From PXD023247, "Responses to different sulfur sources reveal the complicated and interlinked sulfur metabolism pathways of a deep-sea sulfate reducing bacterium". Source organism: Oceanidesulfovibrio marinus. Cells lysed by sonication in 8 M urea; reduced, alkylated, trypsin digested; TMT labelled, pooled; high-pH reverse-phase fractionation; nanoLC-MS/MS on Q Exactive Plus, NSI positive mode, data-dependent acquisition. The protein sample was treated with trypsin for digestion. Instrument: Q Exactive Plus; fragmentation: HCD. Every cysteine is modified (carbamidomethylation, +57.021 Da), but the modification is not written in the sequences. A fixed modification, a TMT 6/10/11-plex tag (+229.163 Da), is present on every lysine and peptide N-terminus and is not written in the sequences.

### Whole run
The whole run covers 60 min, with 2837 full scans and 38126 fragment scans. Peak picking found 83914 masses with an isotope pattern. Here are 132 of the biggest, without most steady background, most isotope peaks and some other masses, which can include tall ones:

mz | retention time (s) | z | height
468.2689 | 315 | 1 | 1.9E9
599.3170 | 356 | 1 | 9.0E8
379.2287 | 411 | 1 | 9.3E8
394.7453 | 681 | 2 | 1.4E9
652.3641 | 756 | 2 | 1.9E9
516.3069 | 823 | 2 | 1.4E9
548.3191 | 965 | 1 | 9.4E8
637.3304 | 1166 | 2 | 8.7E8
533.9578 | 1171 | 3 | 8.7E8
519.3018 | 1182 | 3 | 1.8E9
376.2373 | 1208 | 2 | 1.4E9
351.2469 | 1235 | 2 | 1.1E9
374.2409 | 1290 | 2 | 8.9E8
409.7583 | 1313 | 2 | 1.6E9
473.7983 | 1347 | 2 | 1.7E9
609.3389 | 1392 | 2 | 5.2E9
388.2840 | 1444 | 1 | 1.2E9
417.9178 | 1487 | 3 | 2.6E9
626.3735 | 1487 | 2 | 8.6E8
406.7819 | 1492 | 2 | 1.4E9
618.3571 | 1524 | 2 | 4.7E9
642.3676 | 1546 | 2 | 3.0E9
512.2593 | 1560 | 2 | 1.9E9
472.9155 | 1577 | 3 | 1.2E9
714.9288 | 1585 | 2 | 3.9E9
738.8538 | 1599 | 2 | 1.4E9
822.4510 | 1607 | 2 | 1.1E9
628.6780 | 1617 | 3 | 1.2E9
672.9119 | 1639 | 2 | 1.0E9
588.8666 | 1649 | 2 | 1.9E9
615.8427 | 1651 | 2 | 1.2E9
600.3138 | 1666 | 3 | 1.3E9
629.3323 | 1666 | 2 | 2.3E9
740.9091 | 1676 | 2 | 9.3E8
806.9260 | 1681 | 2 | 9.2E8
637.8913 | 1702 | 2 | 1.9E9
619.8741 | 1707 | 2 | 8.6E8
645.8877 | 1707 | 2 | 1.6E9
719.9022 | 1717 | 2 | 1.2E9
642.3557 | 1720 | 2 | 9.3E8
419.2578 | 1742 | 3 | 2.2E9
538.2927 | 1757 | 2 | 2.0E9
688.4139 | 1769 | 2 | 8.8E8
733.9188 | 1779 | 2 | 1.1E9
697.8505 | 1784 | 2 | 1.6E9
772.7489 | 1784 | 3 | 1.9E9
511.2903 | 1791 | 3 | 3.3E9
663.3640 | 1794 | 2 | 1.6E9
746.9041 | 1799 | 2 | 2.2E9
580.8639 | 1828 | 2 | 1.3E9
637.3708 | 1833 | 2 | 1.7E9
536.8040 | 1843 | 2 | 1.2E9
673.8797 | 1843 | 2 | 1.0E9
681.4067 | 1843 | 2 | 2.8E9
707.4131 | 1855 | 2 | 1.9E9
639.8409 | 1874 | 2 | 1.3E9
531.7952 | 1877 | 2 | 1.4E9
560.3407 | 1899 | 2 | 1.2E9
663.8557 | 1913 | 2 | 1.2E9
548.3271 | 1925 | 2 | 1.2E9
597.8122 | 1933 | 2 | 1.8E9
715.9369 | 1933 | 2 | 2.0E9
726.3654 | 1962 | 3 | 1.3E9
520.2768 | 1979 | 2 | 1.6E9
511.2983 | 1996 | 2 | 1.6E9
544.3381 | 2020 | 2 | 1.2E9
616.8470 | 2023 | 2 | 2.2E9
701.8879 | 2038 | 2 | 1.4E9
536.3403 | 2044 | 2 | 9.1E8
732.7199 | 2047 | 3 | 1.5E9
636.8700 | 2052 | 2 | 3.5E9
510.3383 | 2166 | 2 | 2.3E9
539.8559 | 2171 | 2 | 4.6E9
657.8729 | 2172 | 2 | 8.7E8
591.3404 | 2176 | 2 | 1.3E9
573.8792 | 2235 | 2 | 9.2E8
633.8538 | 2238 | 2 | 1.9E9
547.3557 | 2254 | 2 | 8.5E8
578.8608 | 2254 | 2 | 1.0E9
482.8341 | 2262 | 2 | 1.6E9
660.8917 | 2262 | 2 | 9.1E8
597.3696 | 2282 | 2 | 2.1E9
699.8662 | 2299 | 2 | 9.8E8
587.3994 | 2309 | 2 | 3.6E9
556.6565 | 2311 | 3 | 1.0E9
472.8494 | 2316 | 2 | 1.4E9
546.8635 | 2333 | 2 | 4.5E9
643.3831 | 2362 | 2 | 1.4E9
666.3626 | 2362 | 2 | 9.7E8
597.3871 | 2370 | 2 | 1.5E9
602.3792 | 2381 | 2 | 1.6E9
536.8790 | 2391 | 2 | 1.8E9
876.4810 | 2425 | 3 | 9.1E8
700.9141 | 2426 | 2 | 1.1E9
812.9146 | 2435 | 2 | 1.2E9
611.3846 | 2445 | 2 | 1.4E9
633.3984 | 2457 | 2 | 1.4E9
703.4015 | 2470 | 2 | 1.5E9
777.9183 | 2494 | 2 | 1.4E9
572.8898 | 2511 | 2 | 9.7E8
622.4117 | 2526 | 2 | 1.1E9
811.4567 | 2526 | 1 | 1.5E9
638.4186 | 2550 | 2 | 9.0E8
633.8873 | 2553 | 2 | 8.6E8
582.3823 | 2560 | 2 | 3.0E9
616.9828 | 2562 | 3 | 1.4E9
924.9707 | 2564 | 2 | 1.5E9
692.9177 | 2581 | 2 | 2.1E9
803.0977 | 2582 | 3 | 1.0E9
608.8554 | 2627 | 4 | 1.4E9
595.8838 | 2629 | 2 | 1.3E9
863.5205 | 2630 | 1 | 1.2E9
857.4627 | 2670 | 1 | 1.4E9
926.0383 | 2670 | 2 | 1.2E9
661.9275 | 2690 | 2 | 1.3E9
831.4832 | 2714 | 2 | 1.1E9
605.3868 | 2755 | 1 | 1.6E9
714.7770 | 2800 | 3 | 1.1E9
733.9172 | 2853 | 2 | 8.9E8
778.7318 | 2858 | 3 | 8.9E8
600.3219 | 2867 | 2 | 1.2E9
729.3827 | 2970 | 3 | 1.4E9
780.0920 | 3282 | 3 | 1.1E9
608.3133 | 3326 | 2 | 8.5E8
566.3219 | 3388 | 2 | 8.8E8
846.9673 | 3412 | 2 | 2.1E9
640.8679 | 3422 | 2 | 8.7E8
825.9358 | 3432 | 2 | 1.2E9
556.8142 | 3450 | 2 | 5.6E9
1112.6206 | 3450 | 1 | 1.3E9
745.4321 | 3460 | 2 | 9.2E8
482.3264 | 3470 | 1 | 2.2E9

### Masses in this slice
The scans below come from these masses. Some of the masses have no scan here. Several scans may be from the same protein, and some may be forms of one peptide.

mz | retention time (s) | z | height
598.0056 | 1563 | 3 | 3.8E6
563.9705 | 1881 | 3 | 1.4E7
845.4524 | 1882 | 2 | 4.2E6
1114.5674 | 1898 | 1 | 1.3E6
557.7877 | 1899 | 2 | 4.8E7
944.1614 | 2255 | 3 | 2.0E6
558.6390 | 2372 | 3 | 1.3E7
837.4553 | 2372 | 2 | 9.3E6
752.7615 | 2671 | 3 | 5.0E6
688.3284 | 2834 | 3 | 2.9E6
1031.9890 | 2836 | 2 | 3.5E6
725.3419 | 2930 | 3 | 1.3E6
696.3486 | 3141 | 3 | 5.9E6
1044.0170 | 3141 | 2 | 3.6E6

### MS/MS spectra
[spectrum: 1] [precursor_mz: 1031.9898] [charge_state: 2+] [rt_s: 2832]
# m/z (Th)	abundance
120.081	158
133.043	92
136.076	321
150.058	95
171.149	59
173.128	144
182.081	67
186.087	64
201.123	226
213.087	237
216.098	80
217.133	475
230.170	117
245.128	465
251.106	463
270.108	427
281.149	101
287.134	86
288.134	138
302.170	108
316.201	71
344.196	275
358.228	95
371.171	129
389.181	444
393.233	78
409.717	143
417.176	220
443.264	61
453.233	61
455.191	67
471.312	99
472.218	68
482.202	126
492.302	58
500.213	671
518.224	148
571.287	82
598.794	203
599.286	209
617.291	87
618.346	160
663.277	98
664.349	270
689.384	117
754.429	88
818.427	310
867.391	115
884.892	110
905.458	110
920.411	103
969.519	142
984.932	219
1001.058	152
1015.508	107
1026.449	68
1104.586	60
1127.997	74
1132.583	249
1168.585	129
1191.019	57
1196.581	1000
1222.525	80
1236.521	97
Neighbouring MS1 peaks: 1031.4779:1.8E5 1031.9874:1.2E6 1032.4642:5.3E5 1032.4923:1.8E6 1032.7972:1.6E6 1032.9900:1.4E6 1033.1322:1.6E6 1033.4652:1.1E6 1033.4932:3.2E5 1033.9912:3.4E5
Peak annotations: 150.06 (y1 +M), 251.11 (y2 +T), 867.39 (y8), 358.23 (b1 +Q), 471.31 (b2 +L), 618.35 (b3 +M[Oxidation]), 689.38 (b4 +A), 818.43 (b5 +E), 905.46 (b6 +S), 1196.58 (b8 +QY), 754.43 (b5-CH4SO), 969.52 (b7-CH4SO), 1015.51 (b7-H2O), 1132.58 (b8-CH4SO), 1168.59 (a8), 270.11 (PDG internal), 302.17 (TVT internal), 389.18 (QYP internal), 417.18 (PDGF internal), 518.22 (PDGFT internal), 617.29 (PDGFTV internal), 120.08 (imm. F), 136.08 (imm. Y), 230.17 (tag ion)
Proposed sequence: QLM[Oxidation]AESQYPDGFTVTM
Conf.: firm
Other possibilities: none found
From: ABC transporter substrate-binding protein (DQK91_19555, A0A6P1ZEQ2)

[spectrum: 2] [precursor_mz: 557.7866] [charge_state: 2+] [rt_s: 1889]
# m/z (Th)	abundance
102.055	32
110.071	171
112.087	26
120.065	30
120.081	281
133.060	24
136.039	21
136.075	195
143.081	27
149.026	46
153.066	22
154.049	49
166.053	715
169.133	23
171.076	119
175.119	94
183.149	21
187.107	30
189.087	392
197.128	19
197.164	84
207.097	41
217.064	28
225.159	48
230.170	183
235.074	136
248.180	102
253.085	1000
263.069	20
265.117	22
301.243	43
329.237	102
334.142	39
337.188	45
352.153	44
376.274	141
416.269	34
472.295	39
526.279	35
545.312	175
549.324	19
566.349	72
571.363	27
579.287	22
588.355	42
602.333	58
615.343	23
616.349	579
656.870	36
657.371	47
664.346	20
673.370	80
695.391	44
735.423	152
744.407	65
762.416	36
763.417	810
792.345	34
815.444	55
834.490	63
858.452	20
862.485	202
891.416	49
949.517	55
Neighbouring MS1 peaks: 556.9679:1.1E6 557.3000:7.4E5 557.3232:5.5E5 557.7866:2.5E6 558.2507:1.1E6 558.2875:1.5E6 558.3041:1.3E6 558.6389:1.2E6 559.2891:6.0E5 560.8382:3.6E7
Peak annotations: 166.05 (y1 +M[Oxidation]), 253.09 (y2 +S), 352.15 (y3 +V), 329.24 (b1 +V), 416.27 (b2 +S), 545.31 (b3 +E), 616.35 (b4 +A), 763.42 (b5 +F), 862.49 (b6 +V), 949.52 (b7 +S), 189.09 (y2-CH4SO), 235.07 (y2-H2O), 334.14 (y3-H2O), 301.24 (a1), 588.36 (a4), 735.42 (a5), 834.49 (a6), 187.11 (VS internal), 102.06 (imm. E), 120.08 (imm. F), 230.17 (tag ion)
Proposed sequence: VSEAFVSM[Oxidation]
Conf.: firm
Other possibilities: none found
From: ABC transporter substrate-binding protein (DQK91_19555, A0A6P1ZEQ2)

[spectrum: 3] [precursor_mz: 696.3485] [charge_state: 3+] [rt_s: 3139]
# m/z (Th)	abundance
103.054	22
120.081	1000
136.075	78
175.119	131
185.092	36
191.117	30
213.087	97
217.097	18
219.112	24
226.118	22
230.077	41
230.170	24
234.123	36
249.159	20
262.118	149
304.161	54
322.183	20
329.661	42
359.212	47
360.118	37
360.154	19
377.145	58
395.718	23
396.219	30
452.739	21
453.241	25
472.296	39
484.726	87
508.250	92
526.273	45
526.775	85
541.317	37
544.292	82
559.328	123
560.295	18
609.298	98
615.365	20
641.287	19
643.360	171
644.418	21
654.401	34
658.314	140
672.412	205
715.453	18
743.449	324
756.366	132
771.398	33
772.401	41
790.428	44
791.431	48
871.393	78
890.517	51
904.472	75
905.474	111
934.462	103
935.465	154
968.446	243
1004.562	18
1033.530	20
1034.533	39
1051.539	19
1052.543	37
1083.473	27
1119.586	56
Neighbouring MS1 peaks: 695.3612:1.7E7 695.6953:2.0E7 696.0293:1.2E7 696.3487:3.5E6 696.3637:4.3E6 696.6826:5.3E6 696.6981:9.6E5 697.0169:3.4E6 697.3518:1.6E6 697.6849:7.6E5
Peak annotations: 175.12 (y1 +R), 304.16 (y2 +E), 226.12 (y3^2 +F), 508.25 (y4 +G), 609.30 (y5 +T), 756.37 (y6 +F), 871.39 (y7 +D), 968.45 (y8 +P), 484.73 (y8^2), 1083.47 (y9 +D), 359.21 (b1 +E), 472.30 (b2 +L), 559.33 (b3 +S), 672.41 (b4 +L), 743.45 (b5 +A), 890.52 (b6 +F), 1004.56 (b7 +N), 1119.59 (b8 +D), 541.32 (b3-H2O), 654.40 (b4-H2O), 644.42 (a4), 715.45 (a5), 185.09 (DP-CO internal), 191.12 (AF-CO internal), 213.09 (DP internal), 219.11 (AF internal), 230.08 (ND internal), 234.12 (FN-CO internal), 262.12 (FN internal), 360.15 (PDF internal), 377.15 (FND internal), 120.08 (imm. F), 230.17 (tag ion)
Proposed sequence: ELSLAFNDPDFTGFER
Conf.: firm
Other possibilities: none found
From: 2,3-bisphosphoglycerate-independent phosphoglycerate mutase (gpmI, A0ABX6NBA1)
Apparently also in the isolation window: EANVFNFVYLPQEER [z=3] - 544.29 (b3), 643.36 (b4), 658.31 (y5), 771.40 (y6), 790.43 (b5), 904.47 (b6), 934.46 (y7), 1033.53 (y8), 1051.54 (b7)

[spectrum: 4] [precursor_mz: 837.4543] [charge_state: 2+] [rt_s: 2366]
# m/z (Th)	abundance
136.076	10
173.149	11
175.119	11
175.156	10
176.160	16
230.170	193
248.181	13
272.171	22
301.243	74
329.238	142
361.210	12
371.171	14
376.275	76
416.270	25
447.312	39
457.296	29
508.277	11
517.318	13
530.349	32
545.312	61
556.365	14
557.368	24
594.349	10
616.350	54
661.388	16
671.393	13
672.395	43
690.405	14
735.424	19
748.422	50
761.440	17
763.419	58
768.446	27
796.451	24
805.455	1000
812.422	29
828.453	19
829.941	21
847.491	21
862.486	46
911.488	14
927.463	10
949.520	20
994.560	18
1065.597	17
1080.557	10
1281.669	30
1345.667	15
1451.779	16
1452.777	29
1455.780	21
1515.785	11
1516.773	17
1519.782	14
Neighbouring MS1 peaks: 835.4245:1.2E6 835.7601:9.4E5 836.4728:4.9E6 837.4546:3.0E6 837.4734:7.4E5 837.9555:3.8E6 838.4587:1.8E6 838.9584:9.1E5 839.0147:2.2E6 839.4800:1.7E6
Relative to scan 2, this peptide measures about 559.34 Da heavier. Recurring here: that scan's b1, b2, b3, b4, b5, b6 and b7. Moved by the same mass: that scan's y2 to 812.42 (y5 here), y3 to 911.49 (y6 here).
Peak annotations: 376.28 (y1 +K), 447.31 (y2 +A), 594.35 (y3 +M[Oxidation]), 812.42 (y5 +SM), 911.49 (y6 +V), 1345.67 (y10), 329.24 (b1 +V), 416.27 (b2 +S), 545.31 (b3 +E), 616.35 (b4 +A), 763.42 (b5 +F), 862.49 (b6 +V), 949.52 (b7 +S), 1080.56 (b8 +M), 530.35 (y3-CH4SO), 661.39 (y4-CH4SO), 748.42 (y5-CH4SO), 847.49 (y6-CH4SO), 994.56 (y7-CH4SO), 1065.60 (y8-CH4SO), 1281.67 (y10-CH4SO), 301.24 (a1), 517.32 (a3), 735.42 (a5), 805.46 (precursor-CH4SO^2), 828.45 (precursor-H2O^2), 230.17 (tag ion)
Proposed sequence: VSEAFVSMM[Oxidation]AK
Conf.: firm
Other possibilities: none found
From: ABC transporter substrate-binding protein (DQK91_19555, A0A6P1ZEQ2)

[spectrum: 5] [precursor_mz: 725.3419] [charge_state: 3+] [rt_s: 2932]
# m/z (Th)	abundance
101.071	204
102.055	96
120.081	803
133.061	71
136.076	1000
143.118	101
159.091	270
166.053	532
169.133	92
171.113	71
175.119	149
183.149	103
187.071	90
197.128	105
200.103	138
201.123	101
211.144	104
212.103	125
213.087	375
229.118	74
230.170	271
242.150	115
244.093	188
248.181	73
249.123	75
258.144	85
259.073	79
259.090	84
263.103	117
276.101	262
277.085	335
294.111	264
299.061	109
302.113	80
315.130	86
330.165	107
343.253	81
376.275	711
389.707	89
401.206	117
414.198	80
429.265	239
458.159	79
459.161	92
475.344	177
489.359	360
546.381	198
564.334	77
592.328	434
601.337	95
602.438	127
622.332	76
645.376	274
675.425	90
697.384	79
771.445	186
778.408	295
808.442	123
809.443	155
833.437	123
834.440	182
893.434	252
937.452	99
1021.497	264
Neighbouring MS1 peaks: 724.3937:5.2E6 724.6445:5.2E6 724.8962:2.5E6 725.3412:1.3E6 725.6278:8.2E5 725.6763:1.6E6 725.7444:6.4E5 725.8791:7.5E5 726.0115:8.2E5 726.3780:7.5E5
Peak annotations: 166.05 (y1 +M[Oxidation]), 294.11 (y2 +Q), 429.27 (b2 +AQ), 592.33 (b3 +Y), 778.41 (b4 +W), 893.43 (b5 +D), 1021.50 (b6 +Q), 102.06 (y1-CH4SO), 276.10 (y2-H2O), 277.09 (y2-NH3), 564.33 (a3), 315.13 (DAQ internal), 414.20 (DAQV internal), 101.07 (imm. Q), 120.08 (imm. F), 136.08 (imm. Y), 159.09 (imm. W), 230.17 (tag ion)
Proposed sequence: AQYWDQFDAQVADIQM[Oxidation]
Conf.: good
Other possibilities: none found
From: ABC transporter substrate-binding protein (DQK91_19555, A0A6P1ZEQ2)

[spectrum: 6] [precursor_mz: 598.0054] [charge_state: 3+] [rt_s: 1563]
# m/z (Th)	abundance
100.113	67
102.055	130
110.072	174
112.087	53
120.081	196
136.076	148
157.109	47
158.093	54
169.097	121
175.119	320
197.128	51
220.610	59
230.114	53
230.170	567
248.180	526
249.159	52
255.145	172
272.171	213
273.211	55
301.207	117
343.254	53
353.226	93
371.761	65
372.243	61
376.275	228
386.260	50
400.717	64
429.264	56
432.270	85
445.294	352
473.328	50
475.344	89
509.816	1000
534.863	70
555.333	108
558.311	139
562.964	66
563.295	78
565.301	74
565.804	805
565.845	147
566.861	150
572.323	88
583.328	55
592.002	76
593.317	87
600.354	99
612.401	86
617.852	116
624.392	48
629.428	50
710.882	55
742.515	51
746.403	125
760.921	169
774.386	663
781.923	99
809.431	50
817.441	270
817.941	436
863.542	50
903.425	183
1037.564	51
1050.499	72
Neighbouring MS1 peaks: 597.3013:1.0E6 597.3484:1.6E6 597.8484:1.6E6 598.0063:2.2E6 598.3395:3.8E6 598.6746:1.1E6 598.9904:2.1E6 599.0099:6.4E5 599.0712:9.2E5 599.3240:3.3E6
Peak annotations: 175.12 (y1 +R), 272.17 (y2 +P), 629.43 (y3 +K), 742.52 (y4 +I), 371.76 (y4^2), 445.29 (y5^2 +F), 509.82 (y6^2 +E), 617.85 (y8^2 +TD), 710.88 (y10^2 +GE), 746.40 (y11^2 +A), 301.21 (b1 +A), 372.24 (b2 +A), 429.26 (b3 +G), 558.31 (b4 +E), 774.39 (b6 +TD), 903.43 (b7 +E), 1050.50 (b8 +F), 760.92 (b10^2 +IK), 157.11 (y1-H2O), 158.09 (y1-NH3), 255.15 (y2-NH3), 612.40 (y3-NH3), 273.21 (a1), 592.00 (precursor-H2O^3), 102.06 (imm. E), 112.09 (imm. R-NH3), 120.08 (imm. F), 230.17 (tag ion)
Proposed sequence: AAGETDEFIKPR
Conf.: firm
Other possibilities: none found
From: 2,3-bisphosphoglycerate-independent phosphoglycerate mutase (gpmI, A0ABX6NBA1)

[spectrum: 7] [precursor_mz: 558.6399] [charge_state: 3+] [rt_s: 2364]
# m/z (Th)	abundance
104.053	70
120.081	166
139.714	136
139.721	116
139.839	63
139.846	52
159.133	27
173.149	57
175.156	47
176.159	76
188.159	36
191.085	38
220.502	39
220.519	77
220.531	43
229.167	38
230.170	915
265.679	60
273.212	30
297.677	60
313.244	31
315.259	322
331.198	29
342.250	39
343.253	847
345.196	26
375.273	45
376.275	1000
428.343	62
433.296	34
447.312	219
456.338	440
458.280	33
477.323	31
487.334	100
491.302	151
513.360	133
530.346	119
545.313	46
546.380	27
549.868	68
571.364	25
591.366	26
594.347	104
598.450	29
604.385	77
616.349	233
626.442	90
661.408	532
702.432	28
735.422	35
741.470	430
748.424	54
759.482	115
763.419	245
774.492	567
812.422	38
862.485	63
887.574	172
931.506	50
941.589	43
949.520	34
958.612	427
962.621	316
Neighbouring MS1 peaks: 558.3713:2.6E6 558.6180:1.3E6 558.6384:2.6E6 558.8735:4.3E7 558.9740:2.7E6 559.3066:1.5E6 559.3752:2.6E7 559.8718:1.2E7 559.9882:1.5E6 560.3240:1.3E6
Same neutral mass as scan 4, at another charge and at about the same time. Shared peaks include scan 4's b4, b5, b6, b7, y1, y2, y3 and y5.
Peak annotations: 376.28 (y1 +K), 447.31 (y2 +A), 594.35 (y3 +M[Oxidation]), 297.68 (y3^2), 812.42 (y5 +SM), 545.31 (b3 +VSE), 616.35 (b4 +A), 763.42 (b5 +F), 862.49 (b6 +V), 949.52 (b7 +S), 530.35 (y3-CH4SO), 265.68 (y3-CH4SO^2), 748.42 (y5-CH4SO), 931.51 (b7-H2O), 735.42 (a5), 104.05 (imm. M), 120.08 (imm. F), 230.17 (tag ion)
Proposed sequence: VSEAFVSMM[Oxidation]AK
Conf.: firm
Other possibilities: none found
From: ABC transporter substrate-binding protein (DQK91_19555, A0A6P1ZEQ2)

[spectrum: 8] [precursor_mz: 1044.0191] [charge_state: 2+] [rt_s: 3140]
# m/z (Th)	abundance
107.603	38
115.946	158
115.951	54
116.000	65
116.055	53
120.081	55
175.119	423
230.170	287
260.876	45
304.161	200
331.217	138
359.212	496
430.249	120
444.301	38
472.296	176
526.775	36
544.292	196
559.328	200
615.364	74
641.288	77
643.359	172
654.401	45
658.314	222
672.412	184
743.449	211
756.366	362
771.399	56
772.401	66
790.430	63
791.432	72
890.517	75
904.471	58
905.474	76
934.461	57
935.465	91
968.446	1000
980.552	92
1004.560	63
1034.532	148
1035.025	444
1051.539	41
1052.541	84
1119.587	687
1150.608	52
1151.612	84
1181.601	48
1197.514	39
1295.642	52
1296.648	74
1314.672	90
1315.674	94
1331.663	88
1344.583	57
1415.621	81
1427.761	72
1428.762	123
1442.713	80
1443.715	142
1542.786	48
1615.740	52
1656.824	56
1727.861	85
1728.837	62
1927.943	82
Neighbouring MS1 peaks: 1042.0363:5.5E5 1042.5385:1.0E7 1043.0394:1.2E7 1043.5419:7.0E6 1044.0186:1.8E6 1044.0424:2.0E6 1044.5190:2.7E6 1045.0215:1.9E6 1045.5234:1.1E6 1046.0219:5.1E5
The same neutral mass as scan 3, in a different charge state and at about the same time. Shared peaks include scan 3's b5, b6, b7, b8, y1, y2, y6 and y8.
Peak annotations: 175.12 (y1 +R), 304.16 (y2 +E), 756.37 (y6), 968.45 (y8 +PD), 1197.51 (y10 +ND), 1344.58 (y11 +F), 1415.62 (y12 +A), 1615.74 (y14 +SL), 359.21 (b1 +E), 472.30 (b2 +L), 559.33 (b3 +S), 672.41 (b4 +L), 743.45 (b5 +A), 890.52 (b6 +F), 1004.56 (b7 +N), 1119.59 (b8 +D), 1331.66 (b10 +PD), 654.40 (b4-H2O), 331.22 (a1), 444.30 (a2), 120.08 (imm. F), 230.17 (tag ion)
Proposed sequence: ELSLAFNDPDFTGFER
Conf.: firm
Other possibilities: none found
From: 2,3-bisphosphoglycerate-independent phosphoglycerate mutase (gpmI, A0ABX6NBA1)
Apparently also in the isolation window: EANVFNFVYLPQEER [z=2] - 430.25 (b2), 544.29 (b3), 643.36 (b4), 658.31 (y5), 771.40 (y6), 790.43 (b5), 904.47 (b6), 934.46 (y7), 1051.54 (b7), 1150.61 (b8)

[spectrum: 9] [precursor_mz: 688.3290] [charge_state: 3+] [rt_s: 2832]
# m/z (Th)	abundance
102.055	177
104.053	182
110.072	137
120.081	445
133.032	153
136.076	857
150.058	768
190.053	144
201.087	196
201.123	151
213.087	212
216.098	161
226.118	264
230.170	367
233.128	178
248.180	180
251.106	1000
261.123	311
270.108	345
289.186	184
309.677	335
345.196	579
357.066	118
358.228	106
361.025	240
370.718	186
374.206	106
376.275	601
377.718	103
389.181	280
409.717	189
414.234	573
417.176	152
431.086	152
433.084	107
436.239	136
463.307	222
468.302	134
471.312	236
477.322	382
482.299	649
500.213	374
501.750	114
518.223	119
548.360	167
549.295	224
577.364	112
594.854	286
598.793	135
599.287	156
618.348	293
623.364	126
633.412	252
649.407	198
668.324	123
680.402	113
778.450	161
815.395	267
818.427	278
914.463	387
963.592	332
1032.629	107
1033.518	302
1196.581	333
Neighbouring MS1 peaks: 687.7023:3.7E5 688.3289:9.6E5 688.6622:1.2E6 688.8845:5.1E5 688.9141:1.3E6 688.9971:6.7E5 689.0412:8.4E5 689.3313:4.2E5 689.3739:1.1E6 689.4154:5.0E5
The same neutral mass as scan 1, at another charge and at about the same time. Recurring here: scan 1's b1, b2, b3, b5, b8, y1 and y2.
Peak annotations: 150.06 (y1 +M), 251.11 (y2 +T), 358.23 (b1 +Q), 471.31 (b2 +L), 618.35 (b3 +M[Oxidation]), 818.43 (b5 +AE), 1033.52 (b7 +SQ), 1196.58 (b8 +Y), 270.11 (PDG internal), 389.18 (QYP internal), 417.18 (PDGF internal), 518.22 (PDGFT internal), 102.06 (imm. E), 104.05 (imm. M), 120.08 (imm. F), 136.08 (imm. Y), 230.17 (tag ion)
Proposed sequence: QLM[Oxidation]AESQYPDGFTVTM
Conf.: firm
Other possibilities: none found
From: ABC transporter substrate-binding protein (DQK91_19555, A0A6P1ZEQ2)

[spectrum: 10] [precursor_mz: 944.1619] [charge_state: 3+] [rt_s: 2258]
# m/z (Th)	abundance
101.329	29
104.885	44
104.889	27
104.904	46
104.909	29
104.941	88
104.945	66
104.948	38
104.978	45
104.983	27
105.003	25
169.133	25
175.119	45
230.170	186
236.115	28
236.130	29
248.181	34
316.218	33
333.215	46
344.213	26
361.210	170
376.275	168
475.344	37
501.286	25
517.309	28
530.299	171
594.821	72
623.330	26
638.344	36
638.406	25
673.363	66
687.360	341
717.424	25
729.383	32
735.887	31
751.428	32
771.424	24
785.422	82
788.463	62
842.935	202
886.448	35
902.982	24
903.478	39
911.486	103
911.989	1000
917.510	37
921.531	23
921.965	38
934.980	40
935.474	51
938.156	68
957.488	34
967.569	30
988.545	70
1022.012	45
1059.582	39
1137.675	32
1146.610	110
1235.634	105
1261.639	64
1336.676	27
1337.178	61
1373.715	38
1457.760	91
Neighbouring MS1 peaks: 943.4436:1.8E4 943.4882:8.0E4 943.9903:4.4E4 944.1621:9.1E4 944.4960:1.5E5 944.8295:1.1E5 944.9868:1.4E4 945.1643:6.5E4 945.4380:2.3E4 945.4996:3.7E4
Peak annotations: 175.12 (y1 +R), 517.31 (y5), 717.42 (y7 +TV), 788.46 (y8 +A), 917.51 (y9 +E), 988.55 (y10 +A), 1146.61 (y12 +SA), 1261.64 (y13 +D), 1457.76 (y15 +PV), 729.38 (y15^2), 1235.63 (y22^2), 361.21 (b1 +M), 1059.58 (b5), 530.30 (b5^2), 594.82 (b6^2 +E), 623.33 (b7^2 +G), 1373.72 (b8 +Q), 687.36 (b8^2), 735.89 (b9^2 +P), 785.42 (b10^2 +V), 842.94 (b11^2 +D), 886.45 (b12^2 +S), 921.97 (b13^2 +A), 957.49 (b14^2 +A), 1022.01 (b15^2 +E), 333.22 (a1), 938.16 (precursor-H2O^3), 230.17 (tag ion)
Proposed sequence: MPEKDEGQPVDSAAEATVTALGR
Conf.: firm
Other possibilities: none found
From: Uncharacterized protein (DQK91_20490, A0A6P1ZC97)

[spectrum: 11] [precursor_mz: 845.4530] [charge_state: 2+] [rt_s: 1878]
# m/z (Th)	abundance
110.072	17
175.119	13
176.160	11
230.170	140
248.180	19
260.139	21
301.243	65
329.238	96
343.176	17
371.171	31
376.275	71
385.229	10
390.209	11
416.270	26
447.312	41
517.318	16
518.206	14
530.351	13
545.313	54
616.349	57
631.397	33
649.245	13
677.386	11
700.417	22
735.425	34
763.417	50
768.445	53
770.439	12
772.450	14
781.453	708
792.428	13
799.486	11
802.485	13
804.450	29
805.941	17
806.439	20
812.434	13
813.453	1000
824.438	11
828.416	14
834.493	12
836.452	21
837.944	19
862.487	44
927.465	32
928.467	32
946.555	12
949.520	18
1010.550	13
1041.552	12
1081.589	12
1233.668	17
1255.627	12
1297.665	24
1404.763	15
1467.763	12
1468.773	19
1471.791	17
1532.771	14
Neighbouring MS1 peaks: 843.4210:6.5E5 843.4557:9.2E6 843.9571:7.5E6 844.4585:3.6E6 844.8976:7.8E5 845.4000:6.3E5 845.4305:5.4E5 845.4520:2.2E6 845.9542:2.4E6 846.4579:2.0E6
Compared with scan 7, this peptide measures about 15.99 Da heavier. Recurring here: scan 7's b3, b4, b5, b6, b7, y1 and y2. Moved by the same mass: that scan's y5 to 828.42.
Peak annotations: 376.28 (y1 +K), 447.31 (y2 +A), 828.42 (y5 +SM[Oxidation]M[Oxidation]), 329.24 (b1 +V), 416.27 (b2 +S), 545.31 (b3 +E), 616.35 (b4 +A), 763.42 (b5 +F), 862.49 (b6 +V), 949.52 (b7 +S), 530.35 (y3-CH4SO), 677.39 (y4-CH4SO), 1010.55 (y7-CH4SO), 1081.59 (y8-CH4SO), 1297.67 (y10-CH4SO), 301.24 (a1), 517.32 (a3), 735.43 (a5), 834.49 (a6), 813.45 (precursor-CH4SO^2), 836.45 (precursor-H2O^2), 230.17 (tag ion)
Proposed sequence: VSEAFVSM[Oxidation]M[Oxidation]AK
Conf.: firm
Other possibilities: none found
From: ABC transporter substrate-binding protein (DQK91_19555, A0A6P1ZEQ2)

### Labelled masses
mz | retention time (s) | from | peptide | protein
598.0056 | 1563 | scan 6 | AAGETDEFIKPR | gpmI
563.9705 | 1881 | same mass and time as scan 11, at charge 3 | VSEAFVSM[Oxidation]M[Oxidation]AK | ABC transporter substrate-binding protein (A0A6P1ZEQ2)
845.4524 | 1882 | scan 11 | VSEAFVSM[Oxidation]M[Oxidation]AK | ABC transporter substrate-binding protein (A0A6P1ZEQ2)
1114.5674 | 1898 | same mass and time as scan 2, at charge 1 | VSEAFVSM[Oxidation] | ABC transporter substrate-binding protein (A0A6P1ZEQ2)
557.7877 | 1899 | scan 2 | VSEAFVSM[Oxidation] | ABC transporter substrate-binding protein (A0A6P1ZEQ2)
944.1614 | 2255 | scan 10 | MPEKDEGQPVDSAAEATVTALGR | Uncharacterized protein (A0A6P1ZC97)
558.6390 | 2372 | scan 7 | VSEAFVSMM[Oxidation]AK | ABC transporter substrate-binding protein (A0A6P1ZEQ2)
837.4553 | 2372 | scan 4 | VSEAFVSMM[Oxidation]AK | ABC transporter substrate-binding protein (A0A6P1ZEQ2)
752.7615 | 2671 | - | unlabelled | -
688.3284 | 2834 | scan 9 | QLM[Oxidation]AESQYPDGFTVTM | ABC transporter substrate-binding protein (A0A6P1ZEQ2)
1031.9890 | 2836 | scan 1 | QLM[Oxidation]AESQYPDGFTVTM | ABC transporter substrate-binding protein (A0A6P1ZEQ2)
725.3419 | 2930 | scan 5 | AQYWDQFDAQVADIQM[Oxidation] | ABC transporter substrate-binding protein (A0A6P1ZEQ2)
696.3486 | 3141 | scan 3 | ELSLAFNDPDFTGFER | gpmI
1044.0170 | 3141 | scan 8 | ELSLAFNDPDFTGFER | gpmI

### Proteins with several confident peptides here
- Scans 1, 2, 4, 5, 7, 9 and 11: 4 peptides of ABC transporter substrate-binding protein (DQK91_19555, A0A6P1ZEQ2). These scans cover residues 341-356, 369-379 and 392-407 of its 516 residues.
- Scans 3, 6 and 8: 2 peptides of 2,3-bisphosphoglycerate-independent phosphoglycerate mutase (gpmI, A0ABX6NBA1). These scans cover residues 227-238 and 269-284 of its 522 residues.